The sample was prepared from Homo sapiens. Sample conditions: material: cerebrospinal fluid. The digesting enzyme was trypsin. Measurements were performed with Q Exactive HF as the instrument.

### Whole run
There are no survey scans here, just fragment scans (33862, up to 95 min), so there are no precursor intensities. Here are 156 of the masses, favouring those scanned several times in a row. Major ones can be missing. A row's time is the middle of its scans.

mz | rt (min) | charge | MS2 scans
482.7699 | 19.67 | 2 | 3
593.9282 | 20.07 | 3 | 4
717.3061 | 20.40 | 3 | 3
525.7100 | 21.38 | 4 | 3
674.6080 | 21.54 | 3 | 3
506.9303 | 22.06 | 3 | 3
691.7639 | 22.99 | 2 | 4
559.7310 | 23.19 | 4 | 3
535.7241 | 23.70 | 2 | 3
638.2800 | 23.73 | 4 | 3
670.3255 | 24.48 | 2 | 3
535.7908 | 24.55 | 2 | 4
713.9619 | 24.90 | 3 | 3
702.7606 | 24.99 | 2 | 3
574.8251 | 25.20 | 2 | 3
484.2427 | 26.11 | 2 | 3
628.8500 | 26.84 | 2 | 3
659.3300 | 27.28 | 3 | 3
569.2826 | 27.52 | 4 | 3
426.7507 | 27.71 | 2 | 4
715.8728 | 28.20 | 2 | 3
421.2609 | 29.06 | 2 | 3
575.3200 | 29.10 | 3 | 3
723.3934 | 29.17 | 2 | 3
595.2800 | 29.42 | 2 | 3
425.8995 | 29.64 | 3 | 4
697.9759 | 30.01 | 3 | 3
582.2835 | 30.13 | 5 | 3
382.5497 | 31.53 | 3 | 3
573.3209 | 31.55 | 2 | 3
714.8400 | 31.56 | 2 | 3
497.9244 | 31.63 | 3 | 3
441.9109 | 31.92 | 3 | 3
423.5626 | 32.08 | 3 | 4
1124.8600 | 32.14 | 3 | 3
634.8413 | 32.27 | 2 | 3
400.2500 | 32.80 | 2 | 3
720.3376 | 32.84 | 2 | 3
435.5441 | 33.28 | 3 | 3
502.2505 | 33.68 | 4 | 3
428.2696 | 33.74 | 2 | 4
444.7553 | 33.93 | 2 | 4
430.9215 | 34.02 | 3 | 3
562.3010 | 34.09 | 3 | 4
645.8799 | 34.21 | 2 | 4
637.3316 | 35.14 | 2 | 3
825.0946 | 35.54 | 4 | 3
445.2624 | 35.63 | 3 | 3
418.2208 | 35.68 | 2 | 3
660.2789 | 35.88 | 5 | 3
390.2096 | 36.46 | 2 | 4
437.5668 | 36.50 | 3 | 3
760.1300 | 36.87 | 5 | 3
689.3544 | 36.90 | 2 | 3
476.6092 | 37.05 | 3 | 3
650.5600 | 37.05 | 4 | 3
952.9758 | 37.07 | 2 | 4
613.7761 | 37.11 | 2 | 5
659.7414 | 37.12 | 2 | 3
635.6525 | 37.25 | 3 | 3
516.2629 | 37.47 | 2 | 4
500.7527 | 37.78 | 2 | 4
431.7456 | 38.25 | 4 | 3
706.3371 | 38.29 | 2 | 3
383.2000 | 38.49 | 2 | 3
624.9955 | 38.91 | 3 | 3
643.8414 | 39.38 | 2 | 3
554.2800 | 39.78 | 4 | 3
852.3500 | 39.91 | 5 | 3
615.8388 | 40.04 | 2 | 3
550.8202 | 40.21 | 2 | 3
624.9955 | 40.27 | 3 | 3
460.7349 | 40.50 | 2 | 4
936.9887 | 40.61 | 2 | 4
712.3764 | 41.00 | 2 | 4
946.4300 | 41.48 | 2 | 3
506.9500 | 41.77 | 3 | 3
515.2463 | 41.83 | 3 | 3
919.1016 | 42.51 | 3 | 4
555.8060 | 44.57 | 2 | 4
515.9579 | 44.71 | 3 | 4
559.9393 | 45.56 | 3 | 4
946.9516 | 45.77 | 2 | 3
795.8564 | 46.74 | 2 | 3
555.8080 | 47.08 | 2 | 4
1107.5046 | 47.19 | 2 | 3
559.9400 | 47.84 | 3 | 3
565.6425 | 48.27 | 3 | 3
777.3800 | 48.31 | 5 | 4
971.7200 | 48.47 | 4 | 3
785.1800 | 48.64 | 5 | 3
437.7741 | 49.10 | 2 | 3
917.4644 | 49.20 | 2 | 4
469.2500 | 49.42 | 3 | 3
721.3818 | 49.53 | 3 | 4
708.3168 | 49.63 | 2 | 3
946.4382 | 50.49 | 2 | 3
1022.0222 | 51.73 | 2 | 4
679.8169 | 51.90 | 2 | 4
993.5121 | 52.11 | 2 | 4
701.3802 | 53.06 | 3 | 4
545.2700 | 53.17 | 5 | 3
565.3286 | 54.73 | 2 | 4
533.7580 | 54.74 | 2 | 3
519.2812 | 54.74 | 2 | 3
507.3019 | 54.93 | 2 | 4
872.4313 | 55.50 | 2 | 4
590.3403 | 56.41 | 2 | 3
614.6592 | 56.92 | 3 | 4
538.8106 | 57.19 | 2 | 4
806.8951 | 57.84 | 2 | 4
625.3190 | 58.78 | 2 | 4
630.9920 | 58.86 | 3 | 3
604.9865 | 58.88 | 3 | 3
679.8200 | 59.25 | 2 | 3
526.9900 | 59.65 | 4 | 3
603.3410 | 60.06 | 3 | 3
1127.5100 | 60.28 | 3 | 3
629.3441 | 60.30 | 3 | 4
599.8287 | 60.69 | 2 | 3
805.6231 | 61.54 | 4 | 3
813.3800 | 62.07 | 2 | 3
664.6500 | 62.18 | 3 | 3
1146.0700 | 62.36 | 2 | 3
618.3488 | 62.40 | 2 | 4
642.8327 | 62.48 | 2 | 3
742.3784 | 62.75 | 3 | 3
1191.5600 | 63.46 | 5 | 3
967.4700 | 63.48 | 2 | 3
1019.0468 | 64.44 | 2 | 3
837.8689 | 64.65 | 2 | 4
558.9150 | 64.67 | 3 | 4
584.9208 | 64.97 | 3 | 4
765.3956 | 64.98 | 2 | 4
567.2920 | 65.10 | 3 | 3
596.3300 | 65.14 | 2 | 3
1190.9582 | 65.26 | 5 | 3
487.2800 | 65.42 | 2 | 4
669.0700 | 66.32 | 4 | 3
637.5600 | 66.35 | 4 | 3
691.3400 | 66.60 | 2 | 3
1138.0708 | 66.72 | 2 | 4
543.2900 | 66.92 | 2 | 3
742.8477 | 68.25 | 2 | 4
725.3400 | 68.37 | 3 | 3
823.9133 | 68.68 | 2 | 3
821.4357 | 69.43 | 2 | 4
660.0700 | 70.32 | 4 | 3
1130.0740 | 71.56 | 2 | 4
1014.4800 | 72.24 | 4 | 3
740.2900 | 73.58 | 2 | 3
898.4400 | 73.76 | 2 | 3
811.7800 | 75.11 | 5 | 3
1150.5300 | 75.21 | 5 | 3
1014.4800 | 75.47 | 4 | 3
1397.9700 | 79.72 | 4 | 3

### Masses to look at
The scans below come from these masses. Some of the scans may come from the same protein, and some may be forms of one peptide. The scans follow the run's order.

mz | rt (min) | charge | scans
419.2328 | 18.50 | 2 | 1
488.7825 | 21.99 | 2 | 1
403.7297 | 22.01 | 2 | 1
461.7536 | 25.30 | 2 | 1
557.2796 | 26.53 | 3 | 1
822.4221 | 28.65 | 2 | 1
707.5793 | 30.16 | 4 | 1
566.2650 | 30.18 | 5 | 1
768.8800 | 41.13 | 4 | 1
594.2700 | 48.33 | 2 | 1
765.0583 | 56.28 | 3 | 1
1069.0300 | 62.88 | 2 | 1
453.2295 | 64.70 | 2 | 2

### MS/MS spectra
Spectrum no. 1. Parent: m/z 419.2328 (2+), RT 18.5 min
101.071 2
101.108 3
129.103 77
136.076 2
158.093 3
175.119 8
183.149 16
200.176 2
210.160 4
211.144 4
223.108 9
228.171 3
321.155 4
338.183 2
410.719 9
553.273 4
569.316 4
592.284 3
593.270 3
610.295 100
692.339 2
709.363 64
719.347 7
What it could be:
1. KVGSQYR: confident, 99%
Ion assignments: {"Imm-Q": 101.071, "a1": 101.108, "Imm-Y": 136.076, "y1-NH3": 158.093, "y1": 175.119, "a2": 200.176, "b2-H2O": 210.160, "b2-NH3": 211.144, "b2": 228.171, "y2-NH3": 321.155, "y2": 338.183, "precursor-NH3²⁺": 410.719, "y4": 553.273, "y5-H2O": 592.284, "y5-NH3": 593.270, "y5": 610.295, "y6-NH3": 692.339, "y6": 709.363}

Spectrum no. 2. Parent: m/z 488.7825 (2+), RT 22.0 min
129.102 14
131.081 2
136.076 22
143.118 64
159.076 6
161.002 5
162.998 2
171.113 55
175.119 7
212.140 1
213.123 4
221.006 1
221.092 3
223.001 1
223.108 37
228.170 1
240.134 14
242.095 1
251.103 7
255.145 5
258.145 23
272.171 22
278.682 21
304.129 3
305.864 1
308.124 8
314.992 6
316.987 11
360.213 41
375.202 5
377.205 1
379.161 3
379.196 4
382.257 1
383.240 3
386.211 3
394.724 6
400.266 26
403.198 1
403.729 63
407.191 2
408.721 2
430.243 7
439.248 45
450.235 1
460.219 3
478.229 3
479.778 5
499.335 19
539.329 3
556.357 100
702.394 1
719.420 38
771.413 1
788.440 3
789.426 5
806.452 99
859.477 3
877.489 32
What it could be:
1. VASYGVKPR: confident, 99%
Ion assignments: {"internal AS-CO": 131.081, "Imm-Y": 136.076, "a2": 143.118, "internal AS": 159.076, "b2": 171.113, "y1": 175.119, "internal YG": 221.092, "internal SY-CO": 223.108, "internal VK": 228.170, "b3-H2O": 240.134, "internal SY": 251.103, "y2-NH3": 255.145, "b3": 258.145, "y2": 272.171, "y5²⁺": 278.682, "internal SYG": 308.124, "y6²⁺": 360.213, "internal ASYG": 379.161, "y3-H2O": 382.257, "y3-NH3": 383.240, "y7-H2O²⁺": 394.724, "y3": 400.266, "b4-H2O": 403.198, "y7²⁺": 403.729, "internal SYGV": 407.191, "y8-H2O²⁺": 430.243, "y8²⁺": 439.248, "a5": 450.235, "b5-H2O": 460.219, "b5": 478.229, "precursor-H2O²⁺": 479.778, "y4": 499.335, "y5-NH3": 539.329, "y5": 556.357, "y6-NH3": 702.394, "y6": 719.420, "y7-H2O": 788.440, "y7-NH3": 789.426, "y7": 806.452, "y8-H2O": 859.477, "y8": 877.489}

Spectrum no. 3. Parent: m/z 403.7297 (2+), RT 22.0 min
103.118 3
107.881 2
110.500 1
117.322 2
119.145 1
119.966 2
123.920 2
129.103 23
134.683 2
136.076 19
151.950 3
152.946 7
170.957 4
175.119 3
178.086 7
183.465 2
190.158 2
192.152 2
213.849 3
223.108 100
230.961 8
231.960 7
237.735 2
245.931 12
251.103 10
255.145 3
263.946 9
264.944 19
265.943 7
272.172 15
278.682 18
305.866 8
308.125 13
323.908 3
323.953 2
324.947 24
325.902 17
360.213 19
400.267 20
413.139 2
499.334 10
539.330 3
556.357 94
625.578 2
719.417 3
Relative to scan 2, the neutral mass is about 170.11 Da lighter. Recurring here: scan 2's y1, y2, y3, y4, y5, y5²⁺, y6 and y6²⁺. Moved by the same mass: scan 2's b5 to 308.125 (b3 here).
What it could be:
1. SYGVKPR: confident, 99%
Ion assignments: {"Imm-Y": 136.076, "y1": 175.119, "a2": 223.108, "b2": 251.103, "y2-NH3": 255.145, "y2": 272.172, "y5²⁺": 278.682, "b3": 308.125, "y6²⁺": 360.213, "y3": 400.267, "y4": 499.334, "y5-NH3": 539.330, "y5": 556.357, "y6": 719.417}

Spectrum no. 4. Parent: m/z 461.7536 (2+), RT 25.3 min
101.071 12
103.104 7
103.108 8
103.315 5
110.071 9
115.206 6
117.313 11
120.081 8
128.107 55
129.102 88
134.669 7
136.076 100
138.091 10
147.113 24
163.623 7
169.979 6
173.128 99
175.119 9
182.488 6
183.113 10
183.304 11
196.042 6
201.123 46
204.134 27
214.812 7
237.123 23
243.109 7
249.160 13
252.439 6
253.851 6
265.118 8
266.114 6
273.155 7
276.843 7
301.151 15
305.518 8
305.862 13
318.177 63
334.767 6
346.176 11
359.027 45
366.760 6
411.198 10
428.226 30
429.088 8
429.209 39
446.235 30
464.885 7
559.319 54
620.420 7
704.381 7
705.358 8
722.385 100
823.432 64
What it could be:
1. VTYLQNGK: confident, 99%
Ion assignments: {"Imm-Q": 101.071, "y1-H2O": 129.102, "Imm-Y": 136.076, "y1": 147.113, "a2": 173.128, "b2-H2O": 183.113, "b2": 201.123, "y2": 204.134, "internal TY-CO": 237.123, "internal QN": 243.109, "internal TY": 265.118, "y3-NH3": 301.151, "y3": 318.177, "b3-H2O": 346.176, "y4-H2O": 428.226, "y4-NH3": 429.209, "y4": 446.235, "y5": 559.319, "y6-NH3": 705.358, "y6": 722.385, "y7": 823.432}

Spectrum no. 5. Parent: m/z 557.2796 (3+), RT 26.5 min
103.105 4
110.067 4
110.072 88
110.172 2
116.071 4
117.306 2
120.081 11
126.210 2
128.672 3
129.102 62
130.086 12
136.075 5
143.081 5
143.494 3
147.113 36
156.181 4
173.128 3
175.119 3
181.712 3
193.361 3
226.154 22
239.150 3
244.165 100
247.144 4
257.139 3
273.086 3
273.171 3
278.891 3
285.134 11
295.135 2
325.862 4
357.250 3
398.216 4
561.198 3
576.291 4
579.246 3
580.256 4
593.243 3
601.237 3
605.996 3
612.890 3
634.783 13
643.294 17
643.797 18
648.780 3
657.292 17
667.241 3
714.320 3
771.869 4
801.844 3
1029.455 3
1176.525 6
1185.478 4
What it could be:
1. KYFHHNSDFHIPK: confident, 99%
Ion assignments: {"Imm-H": 110.072, "Imm-F": 120.081, "y1-H2O": 129.102, "y1-NH3": 130.086, "Imm-Y": 136.075, "y1": 147.113, "y2-H2O": 226.154, "y2": 244.165, "internal FH-CO": 257.139, "internal FH": 285.134, "y3": 357.250, "internal FHI": 398.216, "b4": 576.291, "b9-NH3²⁺": 580.256, "b10-NH3²⁺": 648.780, "b10²⁺": 657.292, "b8": 1029.455, "b9": 1176.525}

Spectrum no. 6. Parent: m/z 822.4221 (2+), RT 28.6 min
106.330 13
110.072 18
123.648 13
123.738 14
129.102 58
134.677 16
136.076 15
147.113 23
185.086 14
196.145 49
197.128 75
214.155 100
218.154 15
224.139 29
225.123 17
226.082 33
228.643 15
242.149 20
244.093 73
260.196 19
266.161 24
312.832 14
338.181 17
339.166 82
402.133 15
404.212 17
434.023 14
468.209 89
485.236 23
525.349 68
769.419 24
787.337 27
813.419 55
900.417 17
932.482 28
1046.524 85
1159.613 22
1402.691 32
What it could be:
1. QLNEINYEDHKLK: confident, 99%
Ion assignments: {"Imm-H": 110.072, "y1-H2O": 129.102, "Imm-Y": 136.076, "y1": 147.113, "a2": 214.155, "b2-H2O": 224.139, "b2-NH3": 225.123, "internal NE-H2O": 226.082, "b2": 242.149, "internal NE": 244.093, "y2": 260.196, "internal HK": 266.161, "b3-H2O": 338.181, "b3-NH3": 339.166, "b4-NH3": 468.209, "b4": 485.236, "y4": 525.349, "y6": 769.419, "precursor-H2O²⁺": 813.419, "y7": 932.482, "y8": 1046.524, "y9": 1159.613, "y11": 1402.691}

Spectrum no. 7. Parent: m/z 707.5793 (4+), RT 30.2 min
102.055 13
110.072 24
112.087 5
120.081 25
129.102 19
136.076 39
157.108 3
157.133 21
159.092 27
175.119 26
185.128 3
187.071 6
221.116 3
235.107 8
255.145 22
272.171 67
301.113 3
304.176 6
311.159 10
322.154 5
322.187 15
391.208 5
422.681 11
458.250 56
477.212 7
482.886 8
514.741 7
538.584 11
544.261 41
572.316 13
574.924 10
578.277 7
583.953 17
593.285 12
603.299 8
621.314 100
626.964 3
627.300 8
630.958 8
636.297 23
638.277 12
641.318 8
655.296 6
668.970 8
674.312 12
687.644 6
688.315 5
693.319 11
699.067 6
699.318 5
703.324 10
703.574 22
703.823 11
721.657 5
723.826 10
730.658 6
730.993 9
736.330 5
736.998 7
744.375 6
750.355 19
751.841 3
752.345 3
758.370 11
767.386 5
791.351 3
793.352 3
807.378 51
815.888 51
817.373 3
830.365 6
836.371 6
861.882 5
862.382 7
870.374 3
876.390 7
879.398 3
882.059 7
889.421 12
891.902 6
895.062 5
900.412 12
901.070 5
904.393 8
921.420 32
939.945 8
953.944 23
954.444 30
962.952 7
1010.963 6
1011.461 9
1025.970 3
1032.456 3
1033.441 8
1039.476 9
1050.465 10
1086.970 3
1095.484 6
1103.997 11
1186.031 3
What it could be:
1. KAECRAIH[+15.9949]CPRPHDFENGEYWPR: doubtful, 35%
Ion assignments: {"Imm-E": 102.055, "Imm-H": 110.072, "Imm-R-NH3": 112.087, "Imm-F": 120.081, "Imm-Y": 136.076, "y1-H2O": 157.108, "internal AI-CO": 157.133, "Imm-W": 159.092, "y1": 175.119, "internal AI": 185.128, "internal GE": 187.071, "y3-NH3²⁺": 221.116, "y2-NH3": 255.145, "y2": 272.171, "internal ENG": 301.113, "y4²⁺": 311.159, "y3": 458.250, "b9²⁺": 514.741, "b14³⁺": 544.261, "b15³⁺": 593.285, "y4-H2O": 603.299, "y4": 621.314, "b16³⁺": 636.297, "b11²⁺": 641.318, "b17³⁺": 674.312, "b18³⁺": 693.319, "precursor-NH3⁴⁺": 703.324, "precursor-NH3⁴⁺ isotope": 703.574, "precursor-NH3⁴⁺ 2nd isotope": 703.823, "b19³⁺": 736.330, "y5": 750.355, "b13²⁺": 758.370, "y6": 807.378, "b14²⁺": 815.888, "b15²⁺": 889.421, "y14-NH3²⁺": 891.902, "y14²⁺": 900.412, "y7-NH3": 904.393, "y7": 921.420, "b16²⁺": 953.944, "b16²⁺ isotope": 954.444, "b17²⁺": 1010.963, "b17²⁺ isotope": 1011.461, "y8-H2O": 1032.456, "y8-NH3": 1033.441, "b18²⁺": 1039.476, "y8": 1050.465, "b19-NH3²⁺": 1095.484, "b19²⁺": 1103.997}

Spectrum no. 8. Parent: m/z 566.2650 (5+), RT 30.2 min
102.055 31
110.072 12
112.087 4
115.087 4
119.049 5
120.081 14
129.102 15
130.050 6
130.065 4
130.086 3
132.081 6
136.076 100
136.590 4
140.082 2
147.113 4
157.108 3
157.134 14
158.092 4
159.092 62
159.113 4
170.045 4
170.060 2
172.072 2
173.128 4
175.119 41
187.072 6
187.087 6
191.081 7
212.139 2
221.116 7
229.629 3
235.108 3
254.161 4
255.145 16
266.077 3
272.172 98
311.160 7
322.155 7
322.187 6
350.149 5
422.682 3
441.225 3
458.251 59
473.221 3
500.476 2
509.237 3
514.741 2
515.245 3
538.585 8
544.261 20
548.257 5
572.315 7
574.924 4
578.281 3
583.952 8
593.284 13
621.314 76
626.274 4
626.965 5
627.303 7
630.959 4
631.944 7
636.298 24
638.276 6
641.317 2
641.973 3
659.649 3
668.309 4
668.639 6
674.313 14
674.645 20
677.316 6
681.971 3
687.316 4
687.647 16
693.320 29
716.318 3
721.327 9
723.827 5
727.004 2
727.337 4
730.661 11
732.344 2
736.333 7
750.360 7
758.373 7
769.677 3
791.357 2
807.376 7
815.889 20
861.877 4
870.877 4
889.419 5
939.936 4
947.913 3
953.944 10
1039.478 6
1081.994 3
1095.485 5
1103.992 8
What it could be:
1. KAECRAIH[+15.9949]CPRPHDFENGEYWPR: doubtful, 20%
2. KAECRAIHCP[+15.9949]RPHDFENGEYWPR: doubtful, 10%
Ion assignments, taking the likeliest candidate: {"Imm-E": 102.055, "Imm-H": 110.072, "Imm-R-NH3": 112.087, "Imm-F": 120.081, "Imm-Y": 136.076, "y2²⁺": 136.590, "y1-H2O": 157.108, "y1-NH3": 158.092, "Imm-W": 159.092, "internal NG": 172.072, "y1": 175.119, "internal GE": 187.072, "y3-NH3²⁺": 221.116, "y3²⁺": 229.629, "y2-H2O": 254.161, "y2-NH3": 255.145, "y2": 272.172, "y4²⁺": 311.160, "internal YW-CO": 322.155, "internal YW": 350.149, "y3-NH3": 441.225, "y3": 458.251, "b9²⁺": 514.741, "b14³⁺": 544.261, "b15³⁺": 593.284, "y4": 621.314, "b16³⁺": 636.298, "b11²⁺": 641.317, "b17³⁺": 674.313, "b17³⁺ isotope": 674.645, "b18³⁺": 693.320, "y5-H2O": 732.344, "b19³⁺": 736.333, "y5": 750.360, "b13²⁺": 758.373, "y6": 807.376, "b14²⁺": 815.889, "b15²⁺": 889.419, "b16²⁺": 953.944, "b18²⁺": 1039.478, "b19-NH3²⁺": 1095.485, "b19²⁺": 1103.992}

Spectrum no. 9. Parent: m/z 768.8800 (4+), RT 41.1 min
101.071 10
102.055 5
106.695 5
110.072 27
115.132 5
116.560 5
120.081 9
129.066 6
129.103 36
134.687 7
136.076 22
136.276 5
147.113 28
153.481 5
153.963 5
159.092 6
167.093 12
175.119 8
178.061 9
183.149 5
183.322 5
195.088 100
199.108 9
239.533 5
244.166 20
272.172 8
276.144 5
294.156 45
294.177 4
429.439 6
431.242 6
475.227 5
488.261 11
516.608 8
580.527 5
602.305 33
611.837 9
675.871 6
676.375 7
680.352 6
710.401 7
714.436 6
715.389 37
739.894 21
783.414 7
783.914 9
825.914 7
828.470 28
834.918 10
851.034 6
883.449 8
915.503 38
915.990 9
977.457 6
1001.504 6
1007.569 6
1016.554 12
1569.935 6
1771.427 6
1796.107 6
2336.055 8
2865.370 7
What it could be:
1. GHVLFRPTVSQQQSCPTCSTSLLNGHFK: fairly confident, 90%
Ion assignments: {"Imm-Q": 101.071, "Imm-H": 110.072, "Imm-F": 120.081, "y1-H2O": 129.103, "y1": 147.113, "a2": 167.093, "b2": 195.088, "internal PT": 199.108, "b3-H2O": 276.144, "b3": 294.156, "y2": 294.177, "y3": 431.242, "y4": 488.261, "y5": 602.305, "b11²⁺": 611.837, "b12²⁺": 675.871, "b12²⁺ isotope": 676.375, "b6": 710.401, "y6": 715.389, "b13²⁺": 739.894, "b14²⁺": 783.414, "b14²⁺ isotope": 783.914, "b15-H2O²⁺": 825.914, "y7": 828.470, "b15²⁺": 834.918, "b16²⁺": 883.449, "y8": 915.503, "b9": 1007.569, "y9": 1016.554}

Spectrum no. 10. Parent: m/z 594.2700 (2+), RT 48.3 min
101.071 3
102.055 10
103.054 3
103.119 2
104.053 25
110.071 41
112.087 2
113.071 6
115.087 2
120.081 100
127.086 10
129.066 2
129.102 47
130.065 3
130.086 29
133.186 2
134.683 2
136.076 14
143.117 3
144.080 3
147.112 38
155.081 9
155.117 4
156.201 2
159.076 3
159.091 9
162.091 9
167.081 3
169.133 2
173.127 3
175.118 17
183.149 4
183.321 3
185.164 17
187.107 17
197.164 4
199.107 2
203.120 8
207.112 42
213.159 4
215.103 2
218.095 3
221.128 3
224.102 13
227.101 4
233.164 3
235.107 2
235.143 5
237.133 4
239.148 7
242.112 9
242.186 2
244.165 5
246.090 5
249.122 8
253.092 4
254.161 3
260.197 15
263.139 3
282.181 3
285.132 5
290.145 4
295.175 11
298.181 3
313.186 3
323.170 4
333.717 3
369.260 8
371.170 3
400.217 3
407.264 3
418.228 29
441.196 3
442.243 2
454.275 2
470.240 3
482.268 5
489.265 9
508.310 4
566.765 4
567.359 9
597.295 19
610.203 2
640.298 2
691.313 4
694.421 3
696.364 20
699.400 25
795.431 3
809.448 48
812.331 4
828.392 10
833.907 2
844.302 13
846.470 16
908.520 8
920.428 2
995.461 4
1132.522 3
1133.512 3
What it could be: no reliable match

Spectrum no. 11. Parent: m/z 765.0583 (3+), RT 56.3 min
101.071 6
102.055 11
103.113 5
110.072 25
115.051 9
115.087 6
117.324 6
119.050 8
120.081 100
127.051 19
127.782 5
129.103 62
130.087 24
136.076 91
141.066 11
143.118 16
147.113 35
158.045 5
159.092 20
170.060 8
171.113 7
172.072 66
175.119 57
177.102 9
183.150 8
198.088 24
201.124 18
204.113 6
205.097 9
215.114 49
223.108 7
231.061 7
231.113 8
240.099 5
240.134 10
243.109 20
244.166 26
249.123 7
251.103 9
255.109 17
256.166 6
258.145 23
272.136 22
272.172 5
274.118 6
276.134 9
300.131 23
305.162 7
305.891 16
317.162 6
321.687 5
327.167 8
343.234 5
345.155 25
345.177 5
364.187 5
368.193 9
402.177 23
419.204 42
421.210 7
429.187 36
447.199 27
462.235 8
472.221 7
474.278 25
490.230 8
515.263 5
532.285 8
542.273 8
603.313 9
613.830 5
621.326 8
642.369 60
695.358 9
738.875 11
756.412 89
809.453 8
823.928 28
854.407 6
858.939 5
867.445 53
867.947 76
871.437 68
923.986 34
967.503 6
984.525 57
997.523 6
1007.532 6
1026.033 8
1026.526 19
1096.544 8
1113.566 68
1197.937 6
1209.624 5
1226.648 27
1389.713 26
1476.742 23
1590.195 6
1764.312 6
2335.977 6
What it could be:
1. GGGAGFISGLSYLELDNPAGNKR: confident, 99%
Ion assignments: {"Imm-E": 102.055, "b2": 115.051, "Imm-F": 120.081, "Imm-Y": 136.076, "internal GL-CO": 143.118, "internal GL": 171.113, "b3": 172.072, "y1": 175.119, "internal GF-CO": 177.102, "internal IS": 201.124, "internal GF": 205.097, "a4": 215.114, "internal SY-CO": 223.108, "internal ISG-H2O": 240.134, "b4": 243.109, "internal SY": 251.103, "internal ISG": 258.145, "a5": 272.136, "internal AGF": 276.134, "b5": 300.131, "y6²⁺": 321.687, "internal SGLS": 345.177, "internal LSY": 364.187, "a6": 419.204, "internal GLSY": 421.210, "b6-H2O": 429.187, "b6": 447.199, "y4": 474.278, "b7-H2O": 542.273, "y11²⁺": 613.830, "y6": 642.369, "y12²⁺": 695.358, "y13²⁺": 738.875, "y7": 756.412, "y15²⁺": 823.928, "y8-NH3": 854.407, "y16-NH3²⁺": 858.939, "y16²⁺": 867.445, "y16²⁺ isotope": 867.947, "y8": 871.437, "y17²⁺": 923.986, "y9-NH3": 967.503, "y9": 984.525, "y18²⁺": 997.523, "y19²⁺": 1026.033, "y10-NH3": 1096.544, "y10": 1113.566, "y11-NH3": 1209.624, "y11": 1226.648, "y12": 1389.713, "y13": 1476.742}

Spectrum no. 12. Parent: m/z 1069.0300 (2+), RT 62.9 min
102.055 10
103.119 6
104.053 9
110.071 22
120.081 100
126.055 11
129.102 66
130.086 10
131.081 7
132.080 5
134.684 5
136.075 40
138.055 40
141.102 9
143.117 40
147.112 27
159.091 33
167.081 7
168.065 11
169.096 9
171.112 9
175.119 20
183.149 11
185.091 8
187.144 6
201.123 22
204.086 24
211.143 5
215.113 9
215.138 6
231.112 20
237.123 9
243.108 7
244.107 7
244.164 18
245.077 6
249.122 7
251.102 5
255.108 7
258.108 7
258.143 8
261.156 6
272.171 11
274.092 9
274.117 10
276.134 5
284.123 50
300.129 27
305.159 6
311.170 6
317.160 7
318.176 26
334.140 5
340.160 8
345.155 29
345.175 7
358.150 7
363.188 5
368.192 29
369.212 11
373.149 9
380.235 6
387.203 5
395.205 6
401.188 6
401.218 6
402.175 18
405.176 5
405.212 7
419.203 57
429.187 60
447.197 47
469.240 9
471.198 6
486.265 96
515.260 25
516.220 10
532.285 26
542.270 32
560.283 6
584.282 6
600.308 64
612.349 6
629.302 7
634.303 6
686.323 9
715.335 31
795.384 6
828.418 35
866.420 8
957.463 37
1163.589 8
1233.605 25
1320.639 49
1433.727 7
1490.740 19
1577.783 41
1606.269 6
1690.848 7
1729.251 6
Compared with scan 11, the neutral mass is about 156.11 Da lighter. Shared peaks include scan 11's b4, b5 and b6. Moved by the same mass: scan 11's y4 to 318.176 (y3 here), y6 to 486.265 (y5 here), y7 to 600.308 (y6 here), y8 to 715.335 (y7 here), y9 to 828.418 (y8 here).
What it could be:
1. GGGAGFISGLSYLELDNPAGNK: confident, 99%
Ion assignments: {"Imm-E": 102.055, "Imm-F": 120.081, "y1-H2O": 129.102, "y1-NH3": 130.086, "Imm-Y": 136.075, "internal PA-CO": 141.102, "internal GL-CO": 143.117, "y1": 147.112, "internal PA": 169.096, "internal GL": 171.112, "internal IS": 201.123, "a4": 215.113, "b4": 243.108, "internal SY": 251.102, "internal ISG": 258.143, "y2": 261.156, "internal AGF": 276.134, "b5": 300.129, "y3": 318.176, "internal NPAG": 340.160, "internal SGLS": 345.175, "internal GFIS": 405.212, "a6": 419.203, "b6-H2O": 429.187, "b6": 447.197, "y5-NH3": 469.240, "y5": 486.265, "a7": 532.285, "b7-H2O": 542.270, "b7": 560.283, "y6": 600.308, "b8-H2O": 629.302, "b9-H2O": 686.323, "y7": 715.335, "y8": 828.418, "y9": 957.463, "y11": 1233.605, "y12": 1320.639, "y13": 1433.727, "y14": 1490.740, "y15": 1577.783, "y16": 1690.848}

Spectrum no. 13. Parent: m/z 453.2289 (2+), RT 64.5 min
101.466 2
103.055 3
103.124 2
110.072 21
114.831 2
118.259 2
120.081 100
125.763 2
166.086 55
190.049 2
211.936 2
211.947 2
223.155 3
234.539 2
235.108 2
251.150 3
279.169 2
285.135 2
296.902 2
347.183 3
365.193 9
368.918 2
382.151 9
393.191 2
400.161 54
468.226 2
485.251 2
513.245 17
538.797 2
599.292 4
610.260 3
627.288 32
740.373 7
What it could be:
1. DFHINLF: fairly confident, 90%
Ion assignments: {"Imm-H": 110.072, "Imm-F": 120.081, "y1": 166.086, "internal HI-CO": 223.155, "a2": 235.108, "internal HI": 251.150, "y2": 279.169, "internal FH": 285.135, "internal HIN": 365.193, "b3-H2O": 382.151, "b3": 400.161, "a4": 485.251, "b4": 513.245, "a5": 599.292, "b5-NH3": 610.260, "b5": 627.288, "b6": 740.373}

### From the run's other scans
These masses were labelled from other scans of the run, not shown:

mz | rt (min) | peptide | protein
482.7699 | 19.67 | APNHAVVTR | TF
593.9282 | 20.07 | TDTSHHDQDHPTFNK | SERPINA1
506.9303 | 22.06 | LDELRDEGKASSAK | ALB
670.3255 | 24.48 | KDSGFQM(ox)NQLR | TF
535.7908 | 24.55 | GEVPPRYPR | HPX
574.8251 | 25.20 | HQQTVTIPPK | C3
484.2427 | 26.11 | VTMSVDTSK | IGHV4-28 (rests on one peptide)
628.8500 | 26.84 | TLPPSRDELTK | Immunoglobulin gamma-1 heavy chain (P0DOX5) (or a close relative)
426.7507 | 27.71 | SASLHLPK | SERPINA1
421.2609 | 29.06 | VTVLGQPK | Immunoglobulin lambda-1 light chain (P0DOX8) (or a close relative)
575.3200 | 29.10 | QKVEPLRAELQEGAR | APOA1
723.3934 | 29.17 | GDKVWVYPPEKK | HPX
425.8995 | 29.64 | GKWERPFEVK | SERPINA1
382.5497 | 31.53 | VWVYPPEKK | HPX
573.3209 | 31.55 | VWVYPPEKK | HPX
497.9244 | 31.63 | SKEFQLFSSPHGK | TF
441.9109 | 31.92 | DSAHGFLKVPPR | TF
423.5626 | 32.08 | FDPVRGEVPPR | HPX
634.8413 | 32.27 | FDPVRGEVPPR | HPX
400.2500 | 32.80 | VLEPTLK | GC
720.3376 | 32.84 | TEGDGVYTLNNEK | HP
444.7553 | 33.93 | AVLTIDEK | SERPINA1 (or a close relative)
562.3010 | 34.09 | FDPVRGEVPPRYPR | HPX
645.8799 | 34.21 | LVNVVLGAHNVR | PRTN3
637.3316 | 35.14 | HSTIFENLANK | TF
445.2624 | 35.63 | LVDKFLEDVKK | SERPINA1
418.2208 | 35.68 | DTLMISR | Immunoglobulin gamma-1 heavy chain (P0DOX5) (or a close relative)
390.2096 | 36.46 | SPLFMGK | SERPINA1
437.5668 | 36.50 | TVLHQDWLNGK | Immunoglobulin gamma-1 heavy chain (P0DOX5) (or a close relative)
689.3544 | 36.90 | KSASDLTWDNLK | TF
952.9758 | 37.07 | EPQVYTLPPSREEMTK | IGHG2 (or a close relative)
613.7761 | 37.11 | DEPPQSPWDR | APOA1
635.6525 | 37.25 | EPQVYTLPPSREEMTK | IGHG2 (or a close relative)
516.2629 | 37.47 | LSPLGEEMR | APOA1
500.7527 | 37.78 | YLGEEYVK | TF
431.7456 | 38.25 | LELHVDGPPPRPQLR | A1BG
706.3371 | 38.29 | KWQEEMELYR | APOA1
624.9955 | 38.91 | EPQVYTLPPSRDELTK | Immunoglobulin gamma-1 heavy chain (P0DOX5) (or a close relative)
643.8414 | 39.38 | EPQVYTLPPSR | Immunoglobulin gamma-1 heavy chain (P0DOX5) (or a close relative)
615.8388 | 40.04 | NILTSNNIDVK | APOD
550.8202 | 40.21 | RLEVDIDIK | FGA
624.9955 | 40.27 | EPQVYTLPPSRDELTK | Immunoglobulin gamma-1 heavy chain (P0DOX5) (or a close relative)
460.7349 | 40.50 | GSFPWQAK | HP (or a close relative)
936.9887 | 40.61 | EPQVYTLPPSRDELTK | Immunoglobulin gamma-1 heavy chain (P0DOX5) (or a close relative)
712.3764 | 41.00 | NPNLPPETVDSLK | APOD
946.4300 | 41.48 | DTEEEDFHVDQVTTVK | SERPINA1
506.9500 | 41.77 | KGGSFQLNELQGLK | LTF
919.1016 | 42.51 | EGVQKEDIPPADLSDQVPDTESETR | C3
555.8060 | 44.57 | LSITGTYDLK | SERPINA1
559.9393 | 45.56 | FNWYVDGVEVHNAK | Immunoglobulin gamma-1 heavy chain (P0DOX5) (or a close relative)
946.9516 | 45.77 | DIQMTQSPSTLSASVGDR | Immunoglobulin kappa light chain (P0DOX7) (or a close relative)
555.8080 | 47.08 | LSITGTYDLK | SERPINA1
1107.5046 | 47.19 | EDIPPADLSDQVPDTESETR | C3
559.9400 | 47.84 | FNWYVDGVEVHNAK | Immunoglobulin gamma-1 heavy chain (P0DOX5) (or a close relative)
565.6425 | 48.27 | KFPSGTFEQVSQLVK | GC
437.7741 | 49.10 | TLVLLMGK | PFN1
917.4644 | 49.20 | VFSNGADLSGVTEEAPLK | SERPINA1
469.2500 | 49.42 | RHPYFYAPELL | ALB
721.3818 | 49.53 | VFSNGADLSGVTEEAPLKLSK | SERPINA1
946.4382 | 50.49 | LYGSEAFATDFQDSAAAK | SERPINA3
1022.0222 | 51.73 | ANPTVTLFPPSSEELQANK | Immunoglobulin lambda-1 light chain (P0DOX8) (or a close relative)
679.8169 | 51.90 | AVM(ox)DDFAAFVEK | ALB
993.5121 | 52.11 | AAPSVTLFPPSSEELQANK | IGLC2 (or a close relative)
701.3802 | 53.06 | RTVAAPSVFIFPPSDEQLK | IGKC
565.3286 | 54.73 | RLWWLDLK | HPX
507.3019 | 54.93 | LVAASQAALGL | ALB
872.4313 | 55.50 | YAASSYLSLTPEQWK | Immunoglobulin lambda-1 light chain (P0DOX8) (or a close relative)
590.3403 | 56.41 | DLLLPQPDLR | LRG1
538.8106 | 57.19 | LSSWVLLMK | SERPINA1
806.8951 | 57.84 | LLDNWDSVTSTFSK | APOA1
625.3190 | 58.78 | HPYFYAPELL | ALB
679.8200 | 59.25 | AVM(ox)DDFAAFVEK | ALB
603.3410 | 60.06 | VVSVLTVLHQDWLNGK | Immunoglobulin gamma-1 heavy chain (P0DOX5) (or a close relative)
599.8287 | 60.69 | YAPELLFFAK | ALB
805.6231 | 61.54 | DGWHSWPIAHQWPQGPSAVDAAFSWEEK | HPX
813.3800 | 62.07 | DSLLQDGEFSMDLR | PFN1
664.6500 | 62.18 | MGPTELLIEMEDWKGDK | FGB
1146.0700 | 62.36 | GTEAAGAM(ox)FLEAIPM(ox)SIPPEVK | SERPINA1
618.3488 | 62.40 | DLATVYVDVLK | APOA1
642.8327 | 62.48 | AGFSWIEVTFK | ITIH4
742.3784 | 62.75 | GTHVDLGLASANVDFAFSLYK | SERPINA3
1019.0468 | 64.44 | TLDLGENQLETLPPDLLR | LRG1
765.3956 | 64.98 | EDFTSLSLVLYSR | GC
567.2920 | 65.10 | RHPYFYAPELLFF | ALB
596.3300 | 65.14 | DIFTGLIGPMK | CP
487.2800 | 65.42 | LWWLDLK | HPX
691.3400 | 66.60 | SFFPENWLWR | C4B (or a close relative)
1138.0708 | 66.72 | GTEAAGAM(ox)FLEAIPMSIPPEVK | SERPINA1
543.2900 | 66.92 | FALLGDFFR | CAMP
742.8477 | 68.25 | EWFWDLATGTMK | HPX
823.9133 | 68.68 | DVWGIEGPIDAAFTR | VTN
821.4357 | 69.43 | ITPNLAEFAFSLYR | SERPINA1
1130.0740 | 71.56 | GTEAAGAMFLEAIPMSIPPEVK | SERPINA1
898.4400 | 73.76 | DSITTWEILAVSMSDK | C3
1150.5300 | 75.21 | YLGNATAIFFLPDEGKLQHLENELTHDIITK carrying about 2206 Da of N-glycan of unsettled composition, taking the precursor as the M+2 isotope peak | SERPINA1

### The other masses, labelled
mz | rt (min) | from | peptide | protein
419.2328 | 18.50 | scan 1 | KVGSQYR | CFB
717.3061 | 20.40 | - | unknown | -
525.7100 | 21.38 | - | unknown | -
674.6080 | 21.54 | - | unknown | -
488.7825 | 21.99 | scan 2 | VASYGVKPR | CFB
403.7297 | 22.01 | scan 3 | SYGVKPR | CFB
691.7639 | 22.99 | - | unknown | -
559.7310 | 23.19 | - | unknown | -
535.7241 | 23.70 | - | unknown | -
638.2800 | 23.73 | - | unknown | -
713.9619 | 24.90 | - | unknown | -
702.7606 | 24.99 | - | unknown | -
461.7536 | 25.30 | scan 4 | VTYLQNGK | FCGR3B (or a close relative)
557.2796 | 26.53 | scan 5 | KYFHHNSDFHIPK | FCGR3B
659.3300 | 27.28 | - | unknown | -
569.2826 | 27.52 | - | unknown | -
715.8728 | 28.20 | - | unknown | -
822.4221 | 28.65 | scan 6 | QLNEINYEDHKLK | CFB
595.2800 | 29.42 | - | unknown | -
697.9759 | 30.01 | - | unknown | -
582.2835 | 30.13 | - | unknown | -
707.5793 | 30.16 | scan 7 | KAECRAIH[+15.9949]CPRPHDFENGEYWPR (only a guess) | CFB, if the peptide is right
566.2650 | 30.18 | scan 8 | KAECRAIH[+15.9949]CPRPHDFENGEYWPR (only a guess) | CFB, if the peptide is right
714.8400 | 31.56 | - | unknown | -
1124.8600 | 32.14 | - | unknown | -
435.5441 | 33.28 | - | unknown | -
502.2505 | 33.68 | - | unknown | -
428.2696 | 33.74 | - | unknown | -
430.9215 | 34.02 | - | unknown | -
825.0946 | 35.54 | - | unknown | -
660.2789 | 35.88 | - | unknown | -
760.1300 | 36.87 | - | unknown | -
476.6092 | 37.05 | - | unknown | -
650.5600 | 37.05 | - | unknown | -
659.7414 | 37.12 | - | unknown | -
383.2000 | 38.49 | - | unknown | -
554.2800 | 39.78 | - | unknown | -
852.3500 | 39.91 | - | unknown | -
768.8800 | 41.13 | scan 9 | GHVLFRPTVSQQQSCPTCSTSLLNGHFK | ITIH1
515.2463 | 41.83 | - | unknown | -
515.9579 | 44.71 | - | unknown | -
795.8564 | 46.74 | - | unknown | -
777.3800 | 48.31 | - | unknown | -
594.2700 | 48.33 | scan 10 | unknown | -
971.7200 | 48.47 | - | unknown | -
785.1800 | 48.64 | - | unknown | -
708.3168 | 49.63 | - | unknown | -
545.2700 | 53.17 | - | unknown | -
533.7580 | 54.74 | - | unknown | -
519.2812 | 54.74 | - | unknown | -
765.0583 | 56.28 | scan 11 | GGGAGFISGLSYLELDNPAGNKR | C7
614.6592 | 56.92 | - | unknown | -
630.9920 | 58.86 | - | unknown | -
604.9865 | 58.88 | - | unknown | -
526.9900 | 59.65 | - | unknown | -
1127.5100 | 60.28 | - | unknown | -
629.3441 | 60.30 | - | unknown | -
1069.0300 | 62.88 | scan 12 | GGGAGFISGLSYLELDNPAGNK | C7
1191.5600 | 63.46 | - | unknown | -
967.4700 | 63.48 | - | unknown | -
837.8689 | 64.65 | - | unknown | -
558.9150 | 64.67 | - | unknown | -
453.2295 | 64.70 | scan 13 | DFHINLF | CFB (or a close relative)
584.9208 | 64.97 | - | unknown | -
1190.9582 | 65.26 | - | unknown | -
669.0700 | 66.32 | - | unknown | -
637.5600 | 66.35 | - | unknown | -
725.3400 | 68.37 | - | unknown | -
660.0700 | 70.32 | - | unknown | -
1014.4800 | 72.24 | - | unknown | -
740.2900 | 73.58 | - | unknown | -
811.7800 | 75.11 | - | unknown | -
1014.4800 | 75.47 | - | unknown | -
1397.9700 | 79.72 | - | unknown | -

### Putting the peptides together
- Scans 1, 2, 3, 6 and 13: 5 peptides of Complement factor B (CFB, P00751). These scans cover residues 176-182, 300-308, 338-350 and 740-746 of its 764 residues. 1 of the peptides could also come from a close relative. Scans 7 and 8 may belong here too.
- Scans 4 and 5: 2 peptides of Low affinity immunoglobulin gamma Fc region receptor III-B (FCGR3B, O75015). These scans cover residues 139-146 and 149-161 of its 233 residues. 1 of the peptides could also come from a close relative.
- Scans 11 and 12: 2 peptides of Complement component C7 (C7, P10643). These scans cover residues 379-401 of its 843 residues.